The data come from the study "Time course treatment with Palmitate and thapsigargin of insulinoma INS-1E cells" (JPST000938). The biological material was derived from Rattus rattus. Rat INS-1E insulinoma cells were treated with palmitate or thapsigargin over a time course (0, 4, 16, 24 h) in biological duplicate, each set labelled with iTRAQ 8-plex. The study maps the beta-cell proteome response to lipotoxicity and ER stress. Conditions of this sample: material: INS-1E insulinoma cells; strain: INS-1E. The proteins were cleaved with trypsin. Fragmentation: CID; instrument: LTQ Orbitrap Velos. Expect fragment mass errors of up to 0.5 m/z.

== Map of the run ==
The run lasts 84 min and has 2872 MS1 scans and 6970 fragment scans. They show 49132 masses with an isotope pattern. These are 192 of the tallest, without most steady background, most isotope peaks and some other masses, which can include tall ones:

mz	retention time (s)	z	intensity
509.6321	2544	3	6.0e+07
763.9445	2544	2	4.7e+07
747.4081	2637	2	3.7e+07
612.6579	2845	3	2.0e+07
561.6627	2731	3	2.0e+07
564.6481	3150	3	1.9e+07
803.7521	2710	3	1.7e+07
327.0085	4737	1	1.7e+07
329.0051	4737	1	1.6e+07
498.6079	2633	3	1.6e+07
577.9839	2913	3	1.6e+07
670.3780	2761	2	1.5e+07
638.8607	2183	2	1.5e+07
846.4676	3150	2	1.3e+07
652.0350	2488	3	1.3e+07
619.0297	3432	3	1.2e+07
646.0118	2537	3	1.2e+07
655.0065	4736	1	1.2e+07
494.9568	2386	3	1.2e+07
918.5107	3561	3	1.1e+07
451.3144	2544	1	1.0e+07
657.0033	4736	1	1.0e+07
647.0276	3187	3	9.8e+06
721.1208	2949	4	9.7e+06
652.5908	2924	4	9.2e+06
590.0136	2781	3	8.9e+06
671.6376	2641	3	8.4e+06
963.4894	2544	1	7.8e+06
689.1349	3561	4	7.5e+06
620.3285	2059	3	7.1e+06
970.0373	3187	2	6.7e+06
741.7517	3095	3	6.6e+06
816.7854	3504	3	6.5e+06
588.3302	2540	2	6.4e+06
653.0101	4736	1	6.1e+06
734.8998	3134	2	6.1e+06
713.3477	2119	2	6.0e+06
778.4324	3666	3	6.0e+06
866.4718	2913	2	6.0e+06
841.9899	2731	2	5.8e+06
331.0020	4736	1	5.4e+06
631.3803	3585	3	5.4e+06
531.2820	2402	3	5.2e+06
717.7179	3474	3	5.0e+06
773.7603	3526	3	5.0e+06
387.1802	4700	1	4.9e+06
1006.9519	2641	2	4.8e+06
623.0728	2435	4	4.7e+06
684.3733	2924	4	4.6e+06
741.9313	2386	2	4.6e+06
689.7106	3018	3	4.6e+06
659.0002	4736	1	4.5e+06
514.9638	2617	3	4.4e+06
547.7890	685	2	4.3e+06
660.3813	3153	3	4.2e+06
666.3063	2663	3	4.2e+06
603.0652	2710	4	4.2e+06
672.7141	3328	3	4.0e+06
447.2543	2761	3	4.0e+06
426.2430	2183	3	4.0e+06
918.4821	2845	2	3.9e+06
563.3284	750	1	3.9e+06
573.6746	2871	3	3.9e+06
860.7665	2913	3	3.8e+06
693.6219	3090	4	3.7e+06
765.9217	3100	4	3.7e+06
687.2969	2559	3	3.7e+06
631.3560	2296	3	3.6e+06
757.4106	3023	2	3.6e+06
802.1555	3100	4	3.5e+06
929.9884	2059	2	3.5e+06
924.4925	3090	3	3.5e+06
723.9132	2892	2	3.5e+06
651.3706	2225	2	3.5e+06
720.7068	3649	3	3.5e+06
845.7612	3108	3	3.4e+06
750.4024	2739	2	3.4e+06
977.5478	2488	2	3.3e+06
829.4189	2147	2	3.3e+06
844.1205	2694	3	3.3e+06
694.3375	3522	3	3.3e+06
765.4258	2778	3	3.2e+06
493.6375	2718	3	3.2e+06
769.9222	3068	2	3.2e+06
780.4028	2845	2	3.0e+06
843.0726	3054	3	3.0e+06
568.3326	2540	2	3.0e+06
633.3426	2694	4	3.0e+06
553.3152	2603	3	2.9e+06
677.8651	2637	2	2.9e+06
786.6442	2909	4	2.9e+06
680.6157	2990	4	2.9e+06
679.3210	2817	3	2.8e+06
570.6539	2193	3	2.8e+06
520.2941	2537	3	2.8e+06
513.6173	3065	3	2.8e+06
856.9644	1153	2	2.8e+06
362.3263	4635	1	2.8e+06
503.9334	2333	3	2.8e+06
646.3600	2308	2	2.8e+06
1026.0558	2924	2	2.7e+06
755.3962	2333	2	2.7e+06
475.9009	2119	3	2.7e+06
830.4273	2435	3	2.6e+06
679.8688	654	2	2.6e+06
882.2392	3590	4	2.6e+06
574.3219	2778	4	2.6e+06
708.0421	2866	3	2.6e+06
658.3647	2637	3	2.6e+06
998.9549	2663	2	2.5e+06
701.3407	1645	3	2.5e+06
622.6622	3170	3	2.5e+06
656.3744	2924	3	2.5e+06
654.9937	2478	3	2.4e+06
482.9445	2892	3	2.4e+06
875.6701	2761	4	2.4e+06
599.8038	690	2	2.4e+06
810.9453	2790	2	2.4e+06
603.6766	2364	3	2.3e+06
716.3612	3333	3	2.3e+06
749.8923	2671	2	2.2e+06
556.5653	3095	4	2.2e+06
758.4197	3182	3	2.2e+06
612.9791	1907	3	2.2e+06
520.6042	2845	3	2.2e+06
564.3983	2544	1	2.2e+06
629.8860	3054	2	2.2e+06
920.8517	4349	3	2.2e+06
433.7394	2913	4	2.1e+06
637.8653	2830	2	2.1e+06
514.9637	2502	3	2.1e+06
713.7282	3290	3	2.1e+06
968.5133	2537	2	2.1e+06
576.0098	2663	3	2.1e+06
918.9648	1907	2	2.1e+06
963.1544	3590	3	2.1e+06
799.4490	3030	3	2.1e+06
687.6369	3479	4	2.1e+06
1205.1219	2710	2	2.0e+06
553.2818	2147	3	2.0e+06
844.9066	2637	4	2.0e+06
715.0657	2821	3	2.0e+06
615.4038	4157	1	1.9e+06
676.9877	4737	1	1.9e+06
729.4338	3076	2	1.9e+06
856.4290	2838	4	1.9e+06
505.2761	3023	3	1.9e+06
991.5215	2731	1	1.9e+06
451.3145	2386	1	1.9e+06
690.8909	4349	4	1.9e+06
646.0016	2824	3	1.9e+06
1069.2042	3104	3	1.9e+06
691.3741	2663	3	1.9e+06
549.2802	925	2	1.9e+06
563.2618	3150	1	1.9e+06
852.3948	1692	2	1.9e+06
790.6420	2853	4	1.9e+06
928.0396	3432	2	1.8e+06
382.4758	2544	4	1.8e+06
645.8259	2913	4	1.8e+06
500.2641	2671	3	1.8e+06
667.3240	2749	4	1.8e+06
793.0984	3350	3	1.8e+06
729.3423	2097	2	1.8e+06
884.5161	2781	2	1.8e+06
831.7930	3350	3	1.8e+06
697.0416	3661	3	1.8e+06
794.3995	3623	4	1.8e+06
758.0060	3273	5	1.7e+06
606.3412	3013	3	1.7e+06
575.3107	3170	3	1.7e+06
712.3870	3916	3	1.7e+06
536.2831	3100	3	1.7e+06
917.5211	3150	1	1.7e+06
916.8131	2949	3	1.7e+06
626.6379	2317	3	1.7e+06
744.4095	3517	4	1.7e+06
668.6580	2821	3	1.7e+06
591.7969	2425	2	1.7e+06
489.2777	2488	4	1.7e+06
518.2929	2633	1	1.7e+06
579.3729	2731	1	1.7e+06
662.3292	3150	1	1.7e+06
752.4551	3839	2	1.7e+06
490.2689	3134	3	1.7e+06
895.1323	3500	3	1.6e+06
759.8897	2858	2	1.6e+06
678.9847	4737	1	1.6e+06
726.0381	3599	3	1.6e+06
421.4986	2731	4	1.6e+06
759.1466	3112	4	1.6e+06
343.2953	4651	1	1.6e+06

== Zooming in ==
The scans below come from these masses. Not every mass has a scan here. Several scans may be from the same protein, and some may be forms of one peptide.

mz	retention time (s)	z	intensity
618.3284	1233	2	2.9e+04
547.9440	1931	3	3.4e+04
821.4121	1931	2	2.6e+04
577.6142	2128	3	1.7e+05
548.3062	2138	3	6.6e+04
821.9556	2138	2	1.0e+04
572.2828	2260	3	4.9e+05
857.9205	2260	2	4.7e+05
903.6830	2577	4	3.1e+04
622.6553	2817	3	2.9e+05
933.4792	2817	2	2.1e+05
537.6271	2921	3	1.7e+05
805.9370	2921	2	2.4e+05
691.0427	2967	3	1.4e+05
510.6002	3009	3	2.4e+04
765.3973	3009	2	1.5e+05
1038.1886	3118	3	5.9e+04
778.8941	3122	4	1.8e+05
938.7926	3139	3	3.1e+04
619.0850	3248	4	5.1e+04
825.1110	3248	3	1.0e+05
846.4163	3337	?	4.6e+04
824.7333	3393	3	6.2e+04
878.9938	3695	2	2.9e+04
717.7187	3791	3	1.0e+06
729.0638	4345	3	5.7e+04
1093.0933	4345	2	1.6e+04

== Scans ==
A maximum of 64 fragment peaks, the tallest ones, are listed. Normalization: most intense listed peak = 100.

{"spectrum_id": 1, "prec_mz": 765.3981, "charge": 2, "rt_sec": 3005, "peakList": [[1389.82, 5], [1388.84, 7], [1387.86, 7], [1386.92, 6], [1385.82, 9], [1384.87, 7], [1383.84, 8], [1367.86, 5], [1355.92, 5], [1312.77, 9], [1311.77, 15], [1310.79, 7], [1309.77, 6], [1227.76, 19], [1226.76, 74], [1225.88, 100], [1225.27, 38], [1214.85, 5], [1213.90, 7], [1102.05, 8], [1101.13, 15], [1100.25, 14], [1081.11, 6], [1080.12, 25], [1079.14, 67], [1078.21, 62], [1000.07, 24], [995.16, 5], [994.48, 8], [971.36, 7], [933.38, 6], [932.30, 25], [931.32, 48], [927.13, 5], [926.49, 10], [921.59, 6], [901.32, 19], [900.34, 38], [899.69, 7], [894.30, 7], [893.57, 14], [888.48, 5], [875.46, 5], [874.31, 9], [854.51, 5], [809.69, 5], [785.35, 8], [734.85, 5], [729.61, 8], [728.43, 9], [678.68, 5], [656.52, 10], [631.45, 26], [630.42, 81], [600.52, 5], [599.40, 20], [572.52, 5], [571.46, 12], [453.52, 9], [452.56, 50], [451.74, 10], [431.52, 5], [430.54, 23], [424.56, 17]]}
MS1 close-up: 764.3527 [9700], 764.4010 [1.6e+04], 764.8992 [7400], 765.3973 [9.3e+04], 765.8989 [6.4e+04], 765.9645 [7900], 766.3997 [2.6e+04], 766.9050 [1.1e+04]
Fragment ions:
  430.54 y(4)+
  630.42 y(6)+
  874.31 y(8)+
  931.32 y(9)+
  1078.21 y(10)+
  452.56 b(1)+
  599.40 b(2)+
  656.52 b(3)+
  785.35 b(4)+
  900.34 b(5)+
  971.36 b(6)+
  1355.92 b(10)+
  728.43 y(7)-NH3+
  571.46 a(2)+
  431.52 y(4)+ 13C
  453.52 b(1)+ 13C
  600.52 b(2)+ 13C
  631.45 y(6)+ 13C
  875.46 y(8)+ 13C
  901.32 b(5)+ 13C
  932.30 y(9)+ 13C
ID: (itraq8)-FFGEDAEIAAR
Probability correct: 99%

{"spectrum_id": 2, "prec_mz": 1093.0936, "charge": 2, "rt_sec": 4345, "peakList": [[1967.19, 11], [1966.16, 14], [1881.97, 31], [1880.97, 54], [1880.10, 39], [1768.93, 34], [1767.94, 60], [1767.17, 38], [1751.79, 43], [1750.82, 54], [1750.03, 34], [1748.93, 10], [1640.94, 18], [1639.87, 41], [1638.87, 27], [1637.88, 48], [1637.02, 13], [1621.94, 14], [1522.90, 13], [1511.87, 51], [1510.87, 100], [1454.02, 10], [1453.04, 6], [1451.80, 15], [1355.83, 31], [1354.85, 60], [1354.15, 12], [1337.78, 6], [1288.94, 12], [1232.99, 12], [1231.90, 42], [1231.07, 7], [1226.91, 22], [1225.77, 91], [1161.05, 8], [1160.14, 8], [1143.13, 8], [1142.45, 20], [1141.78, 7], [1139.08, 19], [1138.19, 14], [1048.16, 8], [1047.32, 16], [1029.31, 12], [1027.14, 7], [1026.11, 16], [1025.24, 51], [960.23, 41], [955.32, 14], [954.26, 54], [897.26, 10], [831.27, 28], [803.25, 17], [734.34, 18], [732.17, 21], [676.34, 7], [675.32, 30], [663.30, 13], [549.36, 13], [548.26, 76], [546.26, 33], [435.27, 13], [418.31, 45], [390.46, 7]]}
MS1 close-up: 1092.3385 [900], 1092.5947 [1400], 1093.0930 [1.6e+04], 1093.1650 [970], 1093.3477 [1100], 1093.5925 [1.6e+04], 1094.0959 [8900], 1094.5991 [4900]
Fragment ions:
  435.27 y(3)+
  548.26 y(4)+
  663.30 y(5)+
  734.34 y(6)+
  897.26 y(7)+
  954.26 y(8)+
  1025.24 y(9)+
  1225.77 y(11)+
  1354.85 y(12)+
  1454.02 y(13)+
  1510.87 y(14)+
  1639.87 y(15)+
  1767.94 y(16)+
  418.31 b(1)+
  546.26 b(2)+
  675.32 b(3)+
  732.17 b(4)+
  831.27 b(5)+
  960.23 b(6)+
  1047.32 b(7)+
  1231.90 b(9)+
  1451.80 b(11)+
  1522.90 b(12)+
  1637.88 b(13)+
  1750.82 b(14)+
  1337.78 y(12)-NH3+
  1621.94 y(15)-H2O+
  1142.45 b(8)-H2O+
  1880.97 b(15)-NH3+
  390.46 a(1)+
  549.36 y(4)+ 13C
  676.34 b(3)+ 13C
  955.32 y(8)+ 13C
  1026.11 y(9)+ 13C
  1048.16 b(7)+ 13C
  1226.91 y(11)+ 13C
  1232.99 b(9)+ 13C
  1355.83 y(12)+ 13C
  1511.87 y(14)+ 13C
  1638.87 b(13)+ 13C
  1640.94 y(15)+ 13C
  1751.79 b(14)+ 13C
  1768.93 y(16)+ 13C
  1881.97 b(15)-NH3+ 13C
ID: (itraq8)-IQEGVESLAGYADIFLR
Probability correct: 99%

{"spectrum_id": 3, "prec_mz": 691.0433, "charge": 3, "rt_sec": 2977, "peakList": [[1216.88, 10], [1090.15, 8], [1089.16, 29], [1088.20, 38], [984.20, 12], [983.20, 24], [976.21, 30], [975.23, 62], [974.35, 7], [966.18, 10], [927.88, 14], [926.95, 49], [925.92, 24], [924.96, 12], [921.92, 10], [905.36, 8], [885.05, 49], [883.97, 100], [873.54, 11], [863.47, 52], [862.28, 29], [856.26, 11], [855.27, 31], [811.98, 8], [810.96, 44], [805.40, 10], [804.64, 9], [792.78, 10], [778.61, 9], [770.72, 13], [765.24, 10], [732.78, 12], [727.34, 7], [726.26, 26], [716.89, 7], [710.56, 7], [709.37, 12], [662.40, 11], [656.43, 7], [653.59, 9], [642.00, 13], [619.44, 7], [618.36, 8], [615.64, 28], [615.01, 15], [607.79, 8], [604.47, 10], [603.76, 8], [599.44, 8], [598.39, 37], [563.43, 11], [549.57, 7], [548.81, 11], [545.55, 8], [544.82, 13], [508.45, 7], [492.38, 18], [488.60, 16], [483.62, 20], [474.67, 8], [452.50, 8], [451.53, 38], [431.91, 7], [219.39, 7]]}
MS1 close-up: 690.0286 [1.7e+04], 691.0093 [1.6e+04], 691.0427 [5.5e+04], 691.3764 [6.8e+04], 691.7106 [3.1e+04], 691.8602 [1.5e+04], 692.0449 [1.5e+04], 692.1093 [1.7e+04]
Fragment ions:
  598.39 y(2)+
  726.26 y(3)+
  855.27 y(4)+
  983.20 y(5)+
  492.38 y(5)++
  548.81 y(6)++
  805.40 b(4)+
  862.28 b(5)+
  975.23 b(6)+
  488.60 b(6)++
  544.82 b(7)++
  810.96 b(11)++
  599.44 y(2)+ 13C
  727.34 y(3)+ 13C
  856.26 y(4)+ 13C
  976.21 b(6)+ 13C
  984.20 y(5)+ 13C
ID: (itraq8)-EELEGLIQEQM(ox)K(itraq8)
Probability correct: 99%

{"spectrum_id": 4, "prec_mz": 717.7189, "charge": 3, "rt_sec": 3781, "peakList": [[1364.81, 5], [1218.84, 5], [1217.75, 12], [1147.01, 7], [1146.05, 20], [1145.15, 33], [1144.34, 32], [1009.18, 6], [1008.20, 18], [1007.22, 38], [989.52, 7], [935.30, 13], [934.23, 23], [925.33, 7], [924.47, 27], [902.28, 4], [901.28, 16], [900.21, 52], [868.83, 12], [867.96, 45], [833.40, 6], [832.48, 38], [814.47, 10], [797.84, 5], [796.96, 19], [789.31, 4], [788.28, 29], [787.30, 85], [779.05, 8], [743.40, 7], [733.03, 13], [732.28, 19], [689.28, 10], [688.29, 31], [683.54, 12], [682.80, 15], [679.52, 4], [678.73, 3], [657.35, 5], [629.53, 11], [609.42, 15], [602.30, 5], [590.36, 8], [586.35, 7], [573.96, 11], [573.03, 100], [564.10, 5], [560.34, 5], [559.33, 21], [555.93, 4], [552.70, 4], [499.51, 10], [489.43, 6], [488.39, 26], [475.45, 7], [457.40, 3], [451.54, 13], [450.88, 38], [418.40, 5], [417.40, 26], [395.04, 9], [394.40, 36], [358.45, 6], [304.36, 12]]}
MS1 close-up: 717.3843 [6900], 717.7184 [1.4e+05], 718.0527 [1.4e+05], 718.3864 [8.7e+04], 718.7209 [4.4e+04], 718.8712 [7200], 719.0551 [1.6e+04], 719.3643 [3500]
Fragment ions: none made
ID: unidentified

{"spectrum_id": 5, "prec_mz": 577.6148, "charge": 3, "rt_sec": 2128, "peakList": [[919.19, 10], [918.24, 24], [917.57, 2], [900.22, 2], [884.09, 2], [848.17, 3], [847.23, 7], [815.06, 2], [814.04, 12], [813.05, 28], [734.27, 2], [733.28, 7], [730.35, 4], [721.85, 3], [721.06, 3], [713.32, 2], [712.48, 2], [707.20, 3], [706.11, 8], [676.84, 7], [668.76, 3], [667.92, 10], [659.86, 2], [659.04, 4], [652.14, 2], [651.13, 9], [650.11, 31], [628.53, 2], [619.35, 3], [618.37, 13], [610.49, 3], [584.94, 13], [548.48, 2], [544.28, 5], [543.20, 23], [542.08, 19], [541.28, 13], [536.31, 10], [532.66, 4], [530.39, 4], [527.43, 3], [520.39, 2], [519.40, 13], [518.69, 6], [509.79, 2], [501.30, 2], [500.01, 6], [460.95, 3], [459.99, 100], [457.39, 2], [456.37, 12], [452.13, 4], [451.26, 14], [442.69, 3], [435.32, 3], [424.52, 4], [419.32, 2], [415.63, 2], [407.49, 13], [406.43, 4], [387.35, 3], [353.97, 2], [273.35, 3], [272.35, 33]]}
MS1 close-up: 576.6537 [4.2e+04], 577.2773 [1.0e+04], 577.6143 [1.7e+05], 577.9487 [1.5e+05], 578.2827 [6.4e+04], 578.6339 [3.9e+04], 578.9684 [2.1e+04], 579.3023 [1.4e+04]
Fragment ions: none made
ID: not identified

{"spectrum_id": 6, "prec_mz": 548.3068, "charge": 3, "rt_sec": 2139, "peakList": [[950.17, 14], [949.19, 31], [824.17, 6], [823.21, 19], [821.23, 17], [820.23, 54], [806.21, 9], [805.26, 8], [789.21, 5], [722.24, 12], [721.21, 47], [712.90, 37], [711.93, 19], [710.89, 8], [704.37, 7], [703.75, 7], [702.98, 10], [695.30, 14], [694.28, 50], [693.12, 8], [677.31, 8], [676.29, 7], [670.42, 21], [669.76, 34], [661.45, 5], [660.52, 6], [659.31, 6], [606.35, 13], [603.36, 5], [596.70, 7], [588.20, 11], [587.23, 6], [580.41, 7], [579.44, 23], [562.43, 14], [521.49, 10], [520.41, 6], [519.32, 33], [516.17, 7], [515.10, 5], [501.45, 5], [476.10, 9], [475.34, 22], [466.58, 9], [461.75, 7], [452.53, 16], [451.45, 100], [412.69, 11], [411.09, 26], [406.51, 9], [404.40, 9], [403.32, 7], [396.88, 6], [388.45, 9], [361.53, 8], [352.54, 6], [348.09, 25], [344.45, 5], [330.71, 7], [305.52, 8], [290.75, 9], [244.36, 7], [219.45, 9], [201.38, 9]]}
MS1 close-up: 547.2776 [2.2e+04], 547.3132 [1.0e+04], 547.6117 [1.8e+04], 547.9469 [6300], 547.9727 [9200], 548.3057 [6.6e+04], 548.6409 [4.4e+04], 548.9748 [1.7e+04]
Fragment ions:
  451.45 y(1)+
  579.44 y(2)+
  694.28 y(3)+
  823.21 y(4)+
  412.69 y(4)++
  461.75 y(5)++
  606.35 b(3)+
  721.21 b(4)+
  820.23 b(5)+
  411.09 b(5)++
  949.19 b(6)+
  475.34 b(6)++
  596.70 b(8)++
  676.29 y(3)-H2O+
  677.31 y(3)-NH3+
  519.32 y(6)++ or b(2)+
  452.53 y(1)+ 13C
  580.41 y(2)+ 13C
  695.30 y(3)+ 13C
  722.24 b(4)+ 13C
  821.23 b(5)+ 13C
  824.17 y(4)+ 13C
  950.17 b(6)+ 13C
ID: (itraq8)-TLSDVEDQK(itraq8)
Probability correct: 99%

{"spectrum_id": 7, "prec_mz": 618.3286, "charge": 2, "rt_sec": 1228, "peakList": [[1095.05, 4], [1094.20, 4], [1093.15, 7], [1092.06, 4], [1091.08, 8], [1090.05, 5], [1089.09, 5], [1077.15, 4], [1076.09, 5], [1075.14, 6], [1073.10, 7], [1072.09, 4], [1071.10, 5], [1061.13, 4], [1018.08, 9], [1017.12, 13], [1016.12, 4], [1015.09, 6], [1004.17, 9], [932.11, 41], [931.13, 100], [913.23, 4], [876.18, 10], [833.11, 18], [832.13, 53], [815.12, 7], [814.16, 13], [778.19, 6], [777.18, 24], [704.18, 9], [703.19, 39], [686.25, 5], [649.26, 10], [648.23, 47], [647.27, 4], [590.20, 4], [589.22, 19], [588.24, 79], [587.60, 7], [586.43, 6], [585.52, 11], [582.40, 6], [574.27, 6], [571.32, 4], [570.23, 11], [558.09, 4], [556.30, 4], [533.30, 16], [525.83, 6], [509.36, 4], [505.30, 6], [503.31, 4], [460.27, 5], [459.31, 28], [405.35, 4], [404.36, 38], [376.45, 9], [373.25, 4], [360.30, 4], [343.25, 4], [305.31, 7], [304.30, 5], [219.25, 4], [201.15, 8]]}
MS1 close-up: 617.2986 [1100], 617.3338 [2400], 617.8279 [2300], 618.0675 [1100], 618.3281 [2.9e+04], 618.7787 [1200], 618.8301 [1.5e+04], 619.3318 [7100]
Fragment ions:
  459.31 y(4)+
  588.24 y(5)+
  703.19 y(6)+
  832.13 y(7)+
  404.36 b(1)+
  533.30 b(2)+
  648.23 b(3)+
  777.18 b(4)+
  876.18 b(5)+
  1004.17 b(6)+
  570.23 y(5)-H2O+
  686.25 y(6)-NH3+
  814.16 y(7)-H2O+
  505.30 a(2)+
  405.35 b(1)+ 13C
  460.27 y(4)+ 13C
  571.32 y(5)-H2O+ 13C
  589.22 y(5)+ 13C
  649.26 b(3)+ 13C
  704.18 y(6)+ 13C
  778.19 b(4)+ 13C
  815.12 y(7)-H2O+ 13C
  833.11 y(7)+ 13C
ID: (itraq8)-VEDEVQGR
Probability correct: 99%

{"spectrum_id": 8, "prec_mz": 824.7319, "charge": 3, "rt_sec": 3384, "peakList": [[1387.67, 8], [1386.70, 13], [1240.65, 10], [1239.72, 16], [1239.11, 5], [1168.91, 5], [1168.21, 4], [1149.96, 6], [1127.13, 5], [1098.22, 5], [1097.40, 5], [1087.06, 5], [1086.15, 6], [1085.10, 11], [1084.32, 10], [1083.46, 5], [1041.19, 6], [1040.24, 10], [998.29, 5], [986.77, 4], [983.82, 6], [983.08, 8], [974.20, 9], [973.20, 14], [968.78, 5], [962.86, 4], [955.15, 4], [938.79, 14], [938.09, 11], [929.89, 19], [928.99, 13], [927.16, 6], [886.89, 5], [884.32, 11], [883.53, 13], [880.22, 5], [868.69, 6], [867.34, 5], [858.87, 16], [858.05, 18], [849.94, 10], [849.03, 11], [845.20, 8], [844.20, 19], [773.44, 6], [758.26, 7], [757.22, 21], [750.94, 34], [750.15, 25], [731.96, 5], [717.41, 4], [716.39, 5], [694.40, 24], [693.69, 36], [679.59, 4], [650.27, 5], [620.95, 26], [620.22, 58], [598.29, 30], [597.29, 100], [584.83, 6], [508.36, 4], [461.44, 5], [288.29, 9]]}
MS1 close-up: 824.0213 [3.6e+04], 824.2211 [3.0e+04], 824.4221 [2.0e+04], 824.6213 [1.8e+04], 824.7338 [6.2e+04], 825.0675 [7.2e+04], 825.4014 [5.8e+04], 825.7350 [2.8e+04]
Fragment ions:
  288.29 y(2)+
  597.29 y(5)+
  757.22 y(6)+
  844.20 y(7)+
  973.20 y(8)+
  773.44 y(13)++
  927.16 b(5)+
  1239.72 b(8)+
  620.22 b(8)++
  1386.70 b(9)+
  693.69 b(9)++
  750.15 b(10)++
  938.79 b(13)++
  1040.24 b(6)+ or y(17)-H2O++
  598.29 y(5)+ 13C
  758.26 y(6)+ 13C
  845.20 y(7)+ 13C
  974.20 y(8)+ 13C
  1240.65 b(8)+ 13C
  1387.67 b(9)+ 13C
ID: (itraq8)-AM(ox)M(ox)QELQAFLESC(cam)PPDLR
Probability correct: 99%

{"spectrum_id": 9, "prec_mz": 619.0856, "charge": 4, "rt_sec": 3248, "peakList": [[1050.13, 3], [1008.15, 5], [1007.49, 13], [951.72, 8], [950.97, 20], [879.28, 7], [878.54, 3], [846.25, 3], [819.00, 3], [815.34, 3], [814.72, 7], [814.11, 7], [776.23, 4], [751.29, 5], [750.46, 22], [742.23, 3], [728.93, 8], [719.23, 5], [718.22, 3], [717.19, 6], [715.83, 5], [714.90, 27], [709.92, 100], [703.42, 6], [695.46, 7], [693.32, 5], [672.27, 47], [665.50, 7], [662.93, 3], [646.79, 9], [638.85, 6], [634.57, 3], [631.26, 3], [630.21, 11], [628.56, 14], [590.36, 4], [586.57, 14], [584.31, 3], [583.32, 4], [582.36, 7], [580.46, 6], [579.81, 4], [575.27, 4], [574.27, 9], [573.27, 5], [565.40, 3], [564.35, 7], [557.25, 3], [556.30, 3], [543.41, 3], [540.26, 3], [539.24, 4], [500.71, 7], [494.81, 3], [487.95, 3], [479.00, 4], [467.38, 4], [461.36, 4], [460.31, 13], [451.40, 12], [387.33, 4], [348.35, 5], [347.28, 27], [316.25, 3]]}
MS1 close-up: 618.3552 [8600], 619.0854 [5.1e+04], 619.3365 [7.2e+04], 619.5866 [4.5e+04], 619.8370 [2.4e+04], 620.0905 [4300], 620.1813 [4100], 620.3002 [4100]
Fragment ions:
  347.28 y(3)+
  460.31 y(4)+
  714.90 b(10)++
  750.46 b(11)++
  950.97 b(15)++
  1007.49 b(16)++
  586.57 b(3)-H2O+
  630.21 y(6)+ or y(12)++
  461.36 y(4)+ 13C
ID: (itraq8)-SVIDLRPEDVAQESGILGDR
Probability correct: 99%

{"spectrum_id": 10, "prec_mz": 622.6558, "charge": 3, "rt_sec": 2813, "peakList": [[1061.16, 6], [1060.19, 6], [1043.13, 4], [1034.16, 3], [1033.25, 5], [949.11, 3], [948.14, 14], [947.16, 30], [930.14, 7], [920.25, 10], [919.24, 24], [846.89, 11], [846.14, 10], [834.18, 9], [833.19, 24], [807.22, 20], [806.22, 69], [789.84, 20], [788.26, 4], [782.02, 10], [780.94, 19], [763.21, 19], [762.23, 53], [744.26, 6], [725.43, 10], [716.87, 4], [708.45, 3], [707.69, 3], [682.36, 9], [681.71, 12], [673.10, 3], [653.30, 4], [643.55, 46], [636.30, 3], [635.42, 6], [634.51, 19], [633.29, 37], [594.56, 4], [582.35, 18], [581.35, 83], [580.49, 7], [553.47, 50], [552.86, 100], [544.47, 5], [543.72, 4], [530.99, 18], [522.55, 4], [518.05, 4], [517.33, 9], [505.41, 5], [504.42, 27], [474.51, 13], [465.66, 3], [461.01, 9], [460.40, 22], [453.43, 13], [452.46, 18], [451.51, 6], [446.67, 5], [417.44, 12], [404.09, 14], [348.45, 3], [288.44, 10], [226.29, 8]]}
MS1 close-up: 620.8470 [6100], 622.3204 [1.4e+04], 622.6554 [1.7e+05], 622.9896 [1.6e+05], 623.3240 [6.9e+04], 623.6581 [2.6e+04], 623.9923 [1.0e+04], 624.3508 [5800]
Fragment ions:
  633.29 y(5)+
  762.23 y(6)+
  833.19 y(7)+
  417.44 y(7)++
  947.16 y(8)+
  474.51 y(8)++
  530.99 y(9)++
  643.55 y(11)++
  707.69 y(12)++
  581.35 b(2)+
  806.22 b(4)+
  919.24 b(5)+
  1033.25 b(6)+
  517.33 b(6)++
  552.86 b(7)++
  681.71 b(9)++
  725.43 b(10)++
  789.84 b(11)++
  846.89 b(12)++
  744.26 y(6)-H2O+
  788.26 b(4)-H2O+
  543.72 b(7)-H2O++
  780.94 b(11)-H2O++
  582.35 b(2)+ 13C
  763.21 y(6)+ 13C
  807.22 b(4)+ 13C
  834.18 y(7)+ 13C
  920.25 b(5)+ 13C
  948.14 y(8)+ 13C
  1034.16 b(6)+ 13C
ID: (itraq8)-FEPQINAEESEIR
Probability correct: 99%

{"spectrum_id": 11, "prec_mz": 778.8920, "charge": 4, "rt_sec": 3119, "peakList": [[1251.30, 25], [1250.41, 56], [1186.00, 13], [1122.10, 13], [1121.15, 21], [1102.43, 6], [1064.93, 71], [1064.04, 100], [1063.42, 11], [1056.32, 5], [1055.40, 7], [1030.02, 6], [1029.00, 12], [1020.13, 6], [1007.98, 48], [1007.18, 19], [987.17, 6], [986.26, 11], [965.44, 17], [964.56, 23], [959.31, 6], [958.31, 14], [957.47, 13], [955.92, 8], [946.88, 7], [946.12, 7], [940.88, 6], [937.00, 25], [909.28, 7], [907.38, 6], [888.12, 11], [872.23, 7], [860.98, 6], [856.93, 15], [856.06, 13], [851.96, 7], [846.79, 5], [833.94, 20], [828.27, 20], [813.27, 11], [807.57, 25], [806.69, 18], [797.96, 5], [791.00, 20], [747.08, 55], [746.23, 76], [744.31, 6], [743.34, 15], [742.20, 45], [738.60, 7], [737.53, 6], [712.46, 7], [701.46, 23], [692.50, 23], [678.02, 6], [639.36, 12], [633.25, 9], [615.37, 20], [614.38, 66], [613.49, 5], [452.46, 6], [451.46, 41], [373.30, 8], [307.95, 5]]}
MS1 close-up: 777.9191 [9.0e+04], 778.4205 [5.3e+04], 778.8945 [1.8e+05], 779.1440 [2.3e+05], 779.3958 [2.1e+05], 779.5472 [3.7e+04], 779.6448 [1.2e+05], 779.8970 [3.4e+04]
Fragment ions:
  451.46 y(1)+
  614.38 y(2)+
  678.02 y(8)++
  856.93 y(11)++
  964.56 y(13)++
  1029.00 y(14)++
  1102.43 y(15)++
  633.25 b(3)+
  909.28 b(5)+
  701.46 b(9)++
  958.31 b(13)++
  639.36 b(13)+++
  1007.98 b(14)++
  1064.04 b(15)++
  1121.15 b(16)++
  1186.00 b(17)++
  791.00 b(17)+++
  1250.41 b(18)++
  833.94 b(18)+++
  888.12 b(19)+++
  797.96 y(10)-H2O++
  1020.13 y(14)-H2O++
  452.46 y(1)+ 13C
ID: (ac)-ASK(itraq8)EM(ox)FEDTVEERVINEEYK(itraq8)
Probability correct: 99%

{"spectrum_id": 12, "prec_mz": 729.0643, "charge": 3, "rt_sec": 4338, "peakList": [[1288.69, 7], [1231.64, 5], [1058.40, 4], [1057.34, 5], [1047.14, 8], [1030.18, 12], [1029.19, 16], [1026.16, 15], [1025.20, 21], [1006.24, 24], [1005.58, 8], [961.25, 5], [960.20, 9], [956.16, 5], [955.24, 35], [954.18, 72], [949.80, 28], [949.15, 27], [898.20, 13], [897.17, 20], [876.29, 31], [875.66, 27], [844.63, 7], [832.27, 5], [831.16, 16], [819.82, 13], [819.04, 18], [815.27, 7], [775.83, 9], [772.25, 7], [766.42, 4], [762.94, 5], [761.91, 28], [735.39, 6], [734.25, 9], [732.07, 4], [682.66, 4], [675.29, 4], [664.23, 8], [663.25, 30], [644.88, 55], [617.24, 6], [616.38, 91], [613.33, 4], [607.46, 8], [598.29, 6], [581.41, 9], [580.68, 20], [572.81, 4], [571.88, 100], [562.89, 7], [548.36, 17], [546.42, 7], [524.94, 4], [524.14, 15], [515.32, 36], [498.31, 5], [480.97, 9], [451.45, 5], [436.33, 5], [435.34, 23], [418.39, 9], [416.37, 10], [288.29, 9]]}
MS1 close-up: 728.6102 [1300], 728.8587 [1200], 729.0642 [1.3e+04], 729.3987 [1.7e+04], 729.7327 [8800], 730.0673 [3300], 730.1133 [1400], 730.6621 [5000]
Same neutral mass as scan 2, in a different charge state and at about the same time. The peaks in common include that scan's b(5)+, b(6)+, b(7)+, y(5)+, y(6)+, y(7)+, y(8)+ and y(9)+.
Fragment ions:
  663.25 y(5)+
  734.25 y(6)+
  897.17 y(7)+
  954.18 y(8)+
  1025.20 y(9)+
  613.33 y(11)++
  675.29 b(3)+
  732.07 b(4)+
  831.16 b(5)+
  960.20 b(6)+
  1047.14 b(7)+
  524.14 b(7)++
  580.68 b(8)++
  616.38 b(9)++
  644.88 b(10)++
  761.91 b(12)++
  819.04 b(13)++
  876.29 b(14)++
  949.80 b(15)++
  1006.24 b(16)++
  1029.19 b(7)-H2O+
  571.88 b(8)-H2O++
  664.23 y(5)+ 13C
  832.27 b(5)+ 13C
  898.20 y(7)+ 13C
  955.24 y(8)+ 13C
  961.25 b(6)+ 13C
  1026.16 y(9)+ 13C
  1030.18 b(7)-H2O+ 13C
ID: (itraq8)-IQEGVESLAGYADIFLR
Probability correct: 99%

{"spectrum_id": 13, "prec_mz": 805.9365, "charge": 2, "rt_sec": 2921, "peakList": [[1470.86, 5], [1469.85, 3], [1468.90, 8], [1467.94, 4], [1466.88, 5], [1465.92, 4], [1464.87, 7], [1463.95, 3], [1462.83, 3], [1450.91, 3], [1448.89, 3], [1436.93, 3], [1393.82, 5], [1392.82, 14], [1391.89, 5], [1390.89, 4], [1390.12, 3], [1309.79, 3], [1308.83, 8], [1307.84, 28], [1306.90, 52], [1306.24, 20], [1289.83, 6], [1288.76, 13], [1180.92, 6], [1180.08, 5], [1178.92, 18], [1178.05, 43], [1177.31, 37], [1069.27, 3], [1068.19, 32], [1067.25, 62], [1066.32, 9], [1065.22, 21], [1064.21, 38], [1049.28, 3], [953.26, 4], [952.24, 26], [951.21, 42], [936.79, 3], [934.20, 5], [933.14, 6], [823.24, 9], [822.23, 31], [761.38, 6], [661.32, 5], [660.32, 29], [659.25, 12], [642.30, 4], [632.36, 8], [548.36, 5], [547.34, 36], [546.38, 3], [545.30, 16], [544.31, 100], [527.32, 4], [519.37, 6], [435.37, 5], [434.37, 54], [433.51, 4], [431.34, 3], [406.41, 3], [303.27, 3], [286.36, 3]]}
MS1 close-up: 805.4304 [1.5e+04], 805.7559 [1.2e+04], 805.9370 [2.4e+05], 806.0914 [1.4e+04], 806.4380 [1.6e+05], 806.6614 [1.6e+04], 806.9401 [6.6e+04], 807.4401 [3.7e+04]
Fragment ions:
  303.27 y(2)+
  431.34 y(3)+
  544.31 y(4)+
  659.25 y(5)+
  822.23 y(6)+
  951.21 y(7)+
  1064.21 y(8)+
  1177.31 y(9)+
  434.37 b(1)+
  547.34 b(2)+
  660.32 b(3)+
  1067.25 b(6)+
  1049.28 b(6)-H2O+
  519.37 a(2)+
  632.36 a(3)+
  761.38 a(4)+
  435.37 b(1)+ 13C
  545.30 y(4)+ 13C
  548.36 b(2)+ 13C
  661.32 b(3)+ 13C
  823.24 y(6)+ 13C
  952.24 y(7)+ 13C
  1065.22 y(8)+ 13C
  1068.19 b(6)+ 13C
ID: (itraq8)-ELLEYDLQQR
Probability correct: 99%

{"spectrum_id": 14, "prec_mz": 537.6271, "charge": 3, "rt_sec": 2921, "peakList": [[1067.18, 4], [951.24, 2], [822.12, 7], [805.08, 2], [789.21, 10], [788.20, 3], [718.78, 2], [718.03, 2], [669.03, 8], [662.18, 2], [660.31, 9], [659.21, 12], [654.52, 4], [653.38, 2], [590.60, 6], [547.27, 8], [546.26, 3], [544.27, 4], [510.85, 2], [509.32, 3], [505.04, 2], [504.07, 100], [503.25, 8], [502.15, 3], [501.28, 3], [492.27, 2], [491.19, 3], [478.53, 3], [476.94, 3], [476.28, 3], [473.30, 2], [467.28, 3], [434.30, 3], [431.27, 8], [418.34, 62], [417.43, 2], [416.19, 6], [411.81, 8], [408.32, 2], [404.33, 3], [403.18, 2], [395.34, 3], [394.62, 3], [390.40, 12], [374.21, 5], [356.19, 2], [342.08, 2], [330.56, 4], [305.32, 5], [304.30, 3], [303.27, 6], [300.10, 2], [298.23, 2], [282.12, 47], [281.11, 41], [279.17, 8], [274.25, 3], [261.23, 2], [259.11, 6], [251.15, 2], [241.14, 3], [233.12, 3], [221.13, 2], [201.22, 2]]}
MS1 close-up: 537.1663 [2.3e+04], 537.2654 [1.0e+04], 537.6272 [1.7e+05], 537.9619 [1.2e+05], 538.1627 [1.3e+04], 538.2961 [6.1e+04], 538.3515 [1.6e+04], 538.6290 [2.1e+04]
The same neutral mass as scan 13, at another charge and at about the same time. The peaks in common include scan 13's b(1)+, b(2)+, y(2)+, y(3)+, y(4)+, y(5)+ and y(7)+.
Fragment ions:
  303.27 y(2)+
  431.27 y(3)+
  544.27 y(4)+
  659.21 y(5)+
  411.81 y(6)++
  951.24 y(7)+
  476.28 y(7)++
  434.30 b(1)+
  547.27 b(2)+
  789.21 b(4)+
  718.78 b(9)++
ID: (itraq8)-ELLEYDLQQR
Probability correct: 90%

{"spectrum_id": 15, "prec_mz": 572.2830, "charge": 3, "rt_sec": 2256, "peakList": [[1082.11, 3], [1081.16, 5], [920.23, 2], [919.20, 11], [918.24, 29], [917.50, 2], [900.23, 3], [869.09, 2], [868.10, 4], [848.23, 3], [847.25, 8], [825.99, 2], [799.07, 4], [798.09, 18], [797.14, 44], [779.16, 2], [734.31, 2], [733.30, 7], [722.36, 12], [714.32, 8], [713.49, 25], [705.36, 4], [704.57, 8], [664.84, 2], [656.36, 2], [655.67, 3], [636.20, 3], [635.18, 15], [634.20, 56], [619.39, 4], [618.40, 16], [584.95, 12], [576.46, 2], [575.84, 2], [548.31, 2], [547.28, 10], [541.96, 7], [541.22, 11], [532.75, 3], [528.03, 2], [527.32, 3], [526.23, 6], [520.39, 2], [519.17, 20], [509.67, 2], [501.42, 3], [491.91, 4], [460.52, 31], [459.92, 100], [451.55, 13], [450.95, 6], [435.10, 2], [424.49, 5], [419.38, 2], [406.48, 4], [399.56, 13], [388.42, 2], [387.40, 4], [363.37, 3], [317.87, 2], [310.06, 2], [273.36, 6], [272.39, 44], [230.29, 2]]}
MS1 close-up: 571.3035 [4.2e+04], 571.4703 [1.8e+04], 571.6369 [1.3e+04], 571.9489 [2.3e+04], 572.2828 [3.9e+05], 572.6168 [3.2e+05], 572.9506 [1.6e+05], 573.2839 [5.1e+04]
Fragment ions:
  272.39 y(2)+
  547.28 y(4)+
  634.20 y(5)+
  797.14 y(6)+
  399.56 y(6)++
  868.10 y(7)+
  519.17 b(2)+
  618.40 b(3)+
  733.30 b(4)+
  847.25 b(5)+
  918.24 b(6)+
  459.92 b(6)++
  541.22 b(7)++
  584.95 b(8)++
  722.36 b(10)++
  713.49 b(10)-H2O++
  548.31 y(4)+ 13C
  619.39 b(3)+ 13C
  635.18 y(5)+ 13C
  734.31 b(4)+ 13C
  798.09 y(6)+ 13C
  848.23 b(5)+ 13C
  869.09 y(7)+ 13C
  919.20 b(6)+ 13C
ID: (itraq8)-TLVDNAYSC(cam)DPR
Probability correct: 99%

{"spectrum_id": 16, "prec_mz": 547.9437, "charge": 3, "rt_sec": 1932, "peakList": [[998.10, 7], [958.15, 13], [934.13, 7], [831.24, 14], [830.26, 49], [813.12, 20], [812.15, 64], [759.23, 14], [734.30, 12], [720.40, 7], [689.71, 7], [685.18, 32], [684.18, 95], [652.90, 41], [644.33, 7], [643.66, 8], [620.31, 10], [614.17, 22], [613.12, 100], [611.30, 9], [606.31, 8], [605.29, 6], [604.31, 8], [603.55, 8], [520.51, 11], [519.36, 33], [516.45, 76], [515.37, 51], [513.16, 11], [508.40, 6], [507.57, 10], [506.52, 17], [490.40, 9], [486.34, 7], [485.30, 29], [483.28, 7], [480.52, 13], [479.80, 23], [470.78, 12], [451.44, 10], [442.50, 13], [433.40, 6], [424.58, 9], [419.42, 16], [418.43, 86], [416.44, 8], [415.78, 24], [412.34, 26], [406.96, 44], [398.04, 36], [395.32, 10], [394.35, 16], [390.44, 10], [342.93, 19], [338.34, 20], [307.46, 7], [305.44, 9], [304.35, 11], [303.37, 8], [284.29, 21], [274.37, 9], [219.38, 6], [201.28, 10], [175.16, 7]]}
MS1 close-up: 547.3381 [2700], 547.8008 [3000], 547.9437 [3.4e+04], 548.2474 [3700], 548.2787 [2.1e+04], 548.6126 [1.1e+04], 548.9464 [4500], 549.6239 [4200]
Fragment ions:
  175.16 y(1)+
  485.30 y(3)+
  613.12 y(4)+
  684.18 y(5)+
  342.93 y(5)++
  812.15 y(6)+
  442.50 y(7)++
  644.33 b(3)+
  759.23 b(4)+
  830.26 b(5)+
  415.78 b(5)++
  479.80 b(6)++
  515.37 b(7)++
  652.90 b(9)++
  734.30 b(10)++
  603.55 y(10)-H2O++
  470.78 b(6)-H2O++
  643.66 b(9)-H2O++
  519.36 a(2)+
  406.96 y(6)++ or b(5)-H2O++
  486.34 y(3)+ 13C
  614.17 y(4)+ 13C
  685.18 y(5)+ 13C
  813.12 y(6)+ 13C
  831.24 b(5)+ 13C
ID: (itraq8)-LEPN(deam)AQAQM(ox)YR
Probability correct: 95%

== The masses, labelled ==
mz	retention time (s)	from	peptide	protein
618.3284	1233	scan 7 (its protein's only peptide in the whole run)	(itraq8)-VEDEVQGR	Wdr81 (rests on one peptide)
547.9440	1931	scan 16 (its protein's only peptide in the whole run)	(itraq8)-LEPN(deam)AQAQM(ox)YR	Ap2a1 (rests on one peptide)
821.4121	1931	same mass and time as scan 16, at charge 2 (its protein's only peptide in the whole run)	(itraq8)-LEPN(deam)AQAQM(ox)YR	Ap2a1 (rests on one peptide)
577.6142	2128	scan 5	no label	-
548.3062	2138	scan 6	(itraq8)-TLSDVEDQK(itraq8)	Ubr4
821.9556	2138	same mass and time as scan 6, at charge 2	(itraq8)-TLSDVEDQK(itraq8)	Ubr4
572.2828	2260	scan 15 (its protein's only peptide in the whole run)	(itraq8)-TLVDNAYSC(cam)DPR	Dnajc2 (rests on one peptide)
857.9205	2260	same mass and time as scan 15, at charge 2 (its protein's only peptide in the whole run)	(itraq8)-TLVDNAYSC(cam)DPR	Dnajc2 (rests on one peptide)
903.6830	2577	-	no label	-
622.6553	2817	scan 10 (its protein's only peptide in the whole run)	(itraq8)-FEPQINAEESEIR	Gk (rests on one peptide)
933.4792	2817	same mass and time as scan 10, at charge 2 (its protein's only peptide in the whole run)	(itraq8)-FEPQINAEESEIR	Gk (rests on one peptide)
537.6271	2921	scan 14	(itraq8)-ELLEYDLQQR	Ubr4
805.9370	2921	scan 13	(itraq8)-ELLEYDLQQR	Ubr4
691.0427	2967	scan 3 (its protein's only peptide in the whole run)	(itraq8)-EELEGLIQEQM(ox)K(itraq8)	Add2 (rests on one peptide)
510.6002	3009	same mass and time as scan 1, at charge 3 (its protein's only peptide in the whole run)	(itraq8)-FFGEDAEIAAR	Msh3 (rests on one peptide)
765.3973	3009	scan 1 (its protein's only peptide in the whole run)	(itraq8)-FFGEDAEIAAR	Msh3 (rests on one peptide)
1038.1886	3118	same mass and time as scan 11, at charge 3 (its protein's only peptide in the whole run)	(ac)-ASK(itraq8)EM(ox)FEDTVEERVINEEYK(itraq8)	Rbbp7 (rests on one peptide)
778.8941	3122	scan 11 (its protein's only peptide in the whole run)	(ac)-ASK(itraq8)EM(ox)FEDTVEERVINEEYK(itraq8)	Rbbp7 (rests on one peptide)
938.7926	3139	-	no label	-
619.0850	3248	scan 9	(itraq8)-SVIDLRPEDVAQESGILGDR	Sytl4
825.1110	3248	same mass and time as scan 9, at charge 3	(itraq8)-SVIDLRPEDVAQESGILGDR	Sytl4
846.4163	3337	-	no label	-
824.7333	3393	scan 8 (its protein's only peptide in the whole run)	(itraq8)-AM(ox)M(ox)QELQAFLESC(cam)PPDLR	Ap1g2 (rests on one peptide)
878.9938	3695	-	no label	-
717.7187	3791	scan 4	no label	-
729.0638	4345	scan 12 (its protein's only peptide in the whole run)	(itraq8)-IQEGVESLAGYADIFLR	Pccb (rests on one peptide)
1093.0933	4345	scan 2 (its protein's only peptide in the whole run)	(itraq8)-IQEGVESLAGYADIFLR	Pccb (rests on one peptide)

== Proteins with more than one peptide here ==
- Scans 6, 13 and 14: 2 peptides of E3 ubiquitin-protein ligase UBR4 (Ubr4, Q2TL32, Rattus norvegicus). These scans cover residues 166-174 and 3838-3847 of its 5194 residues.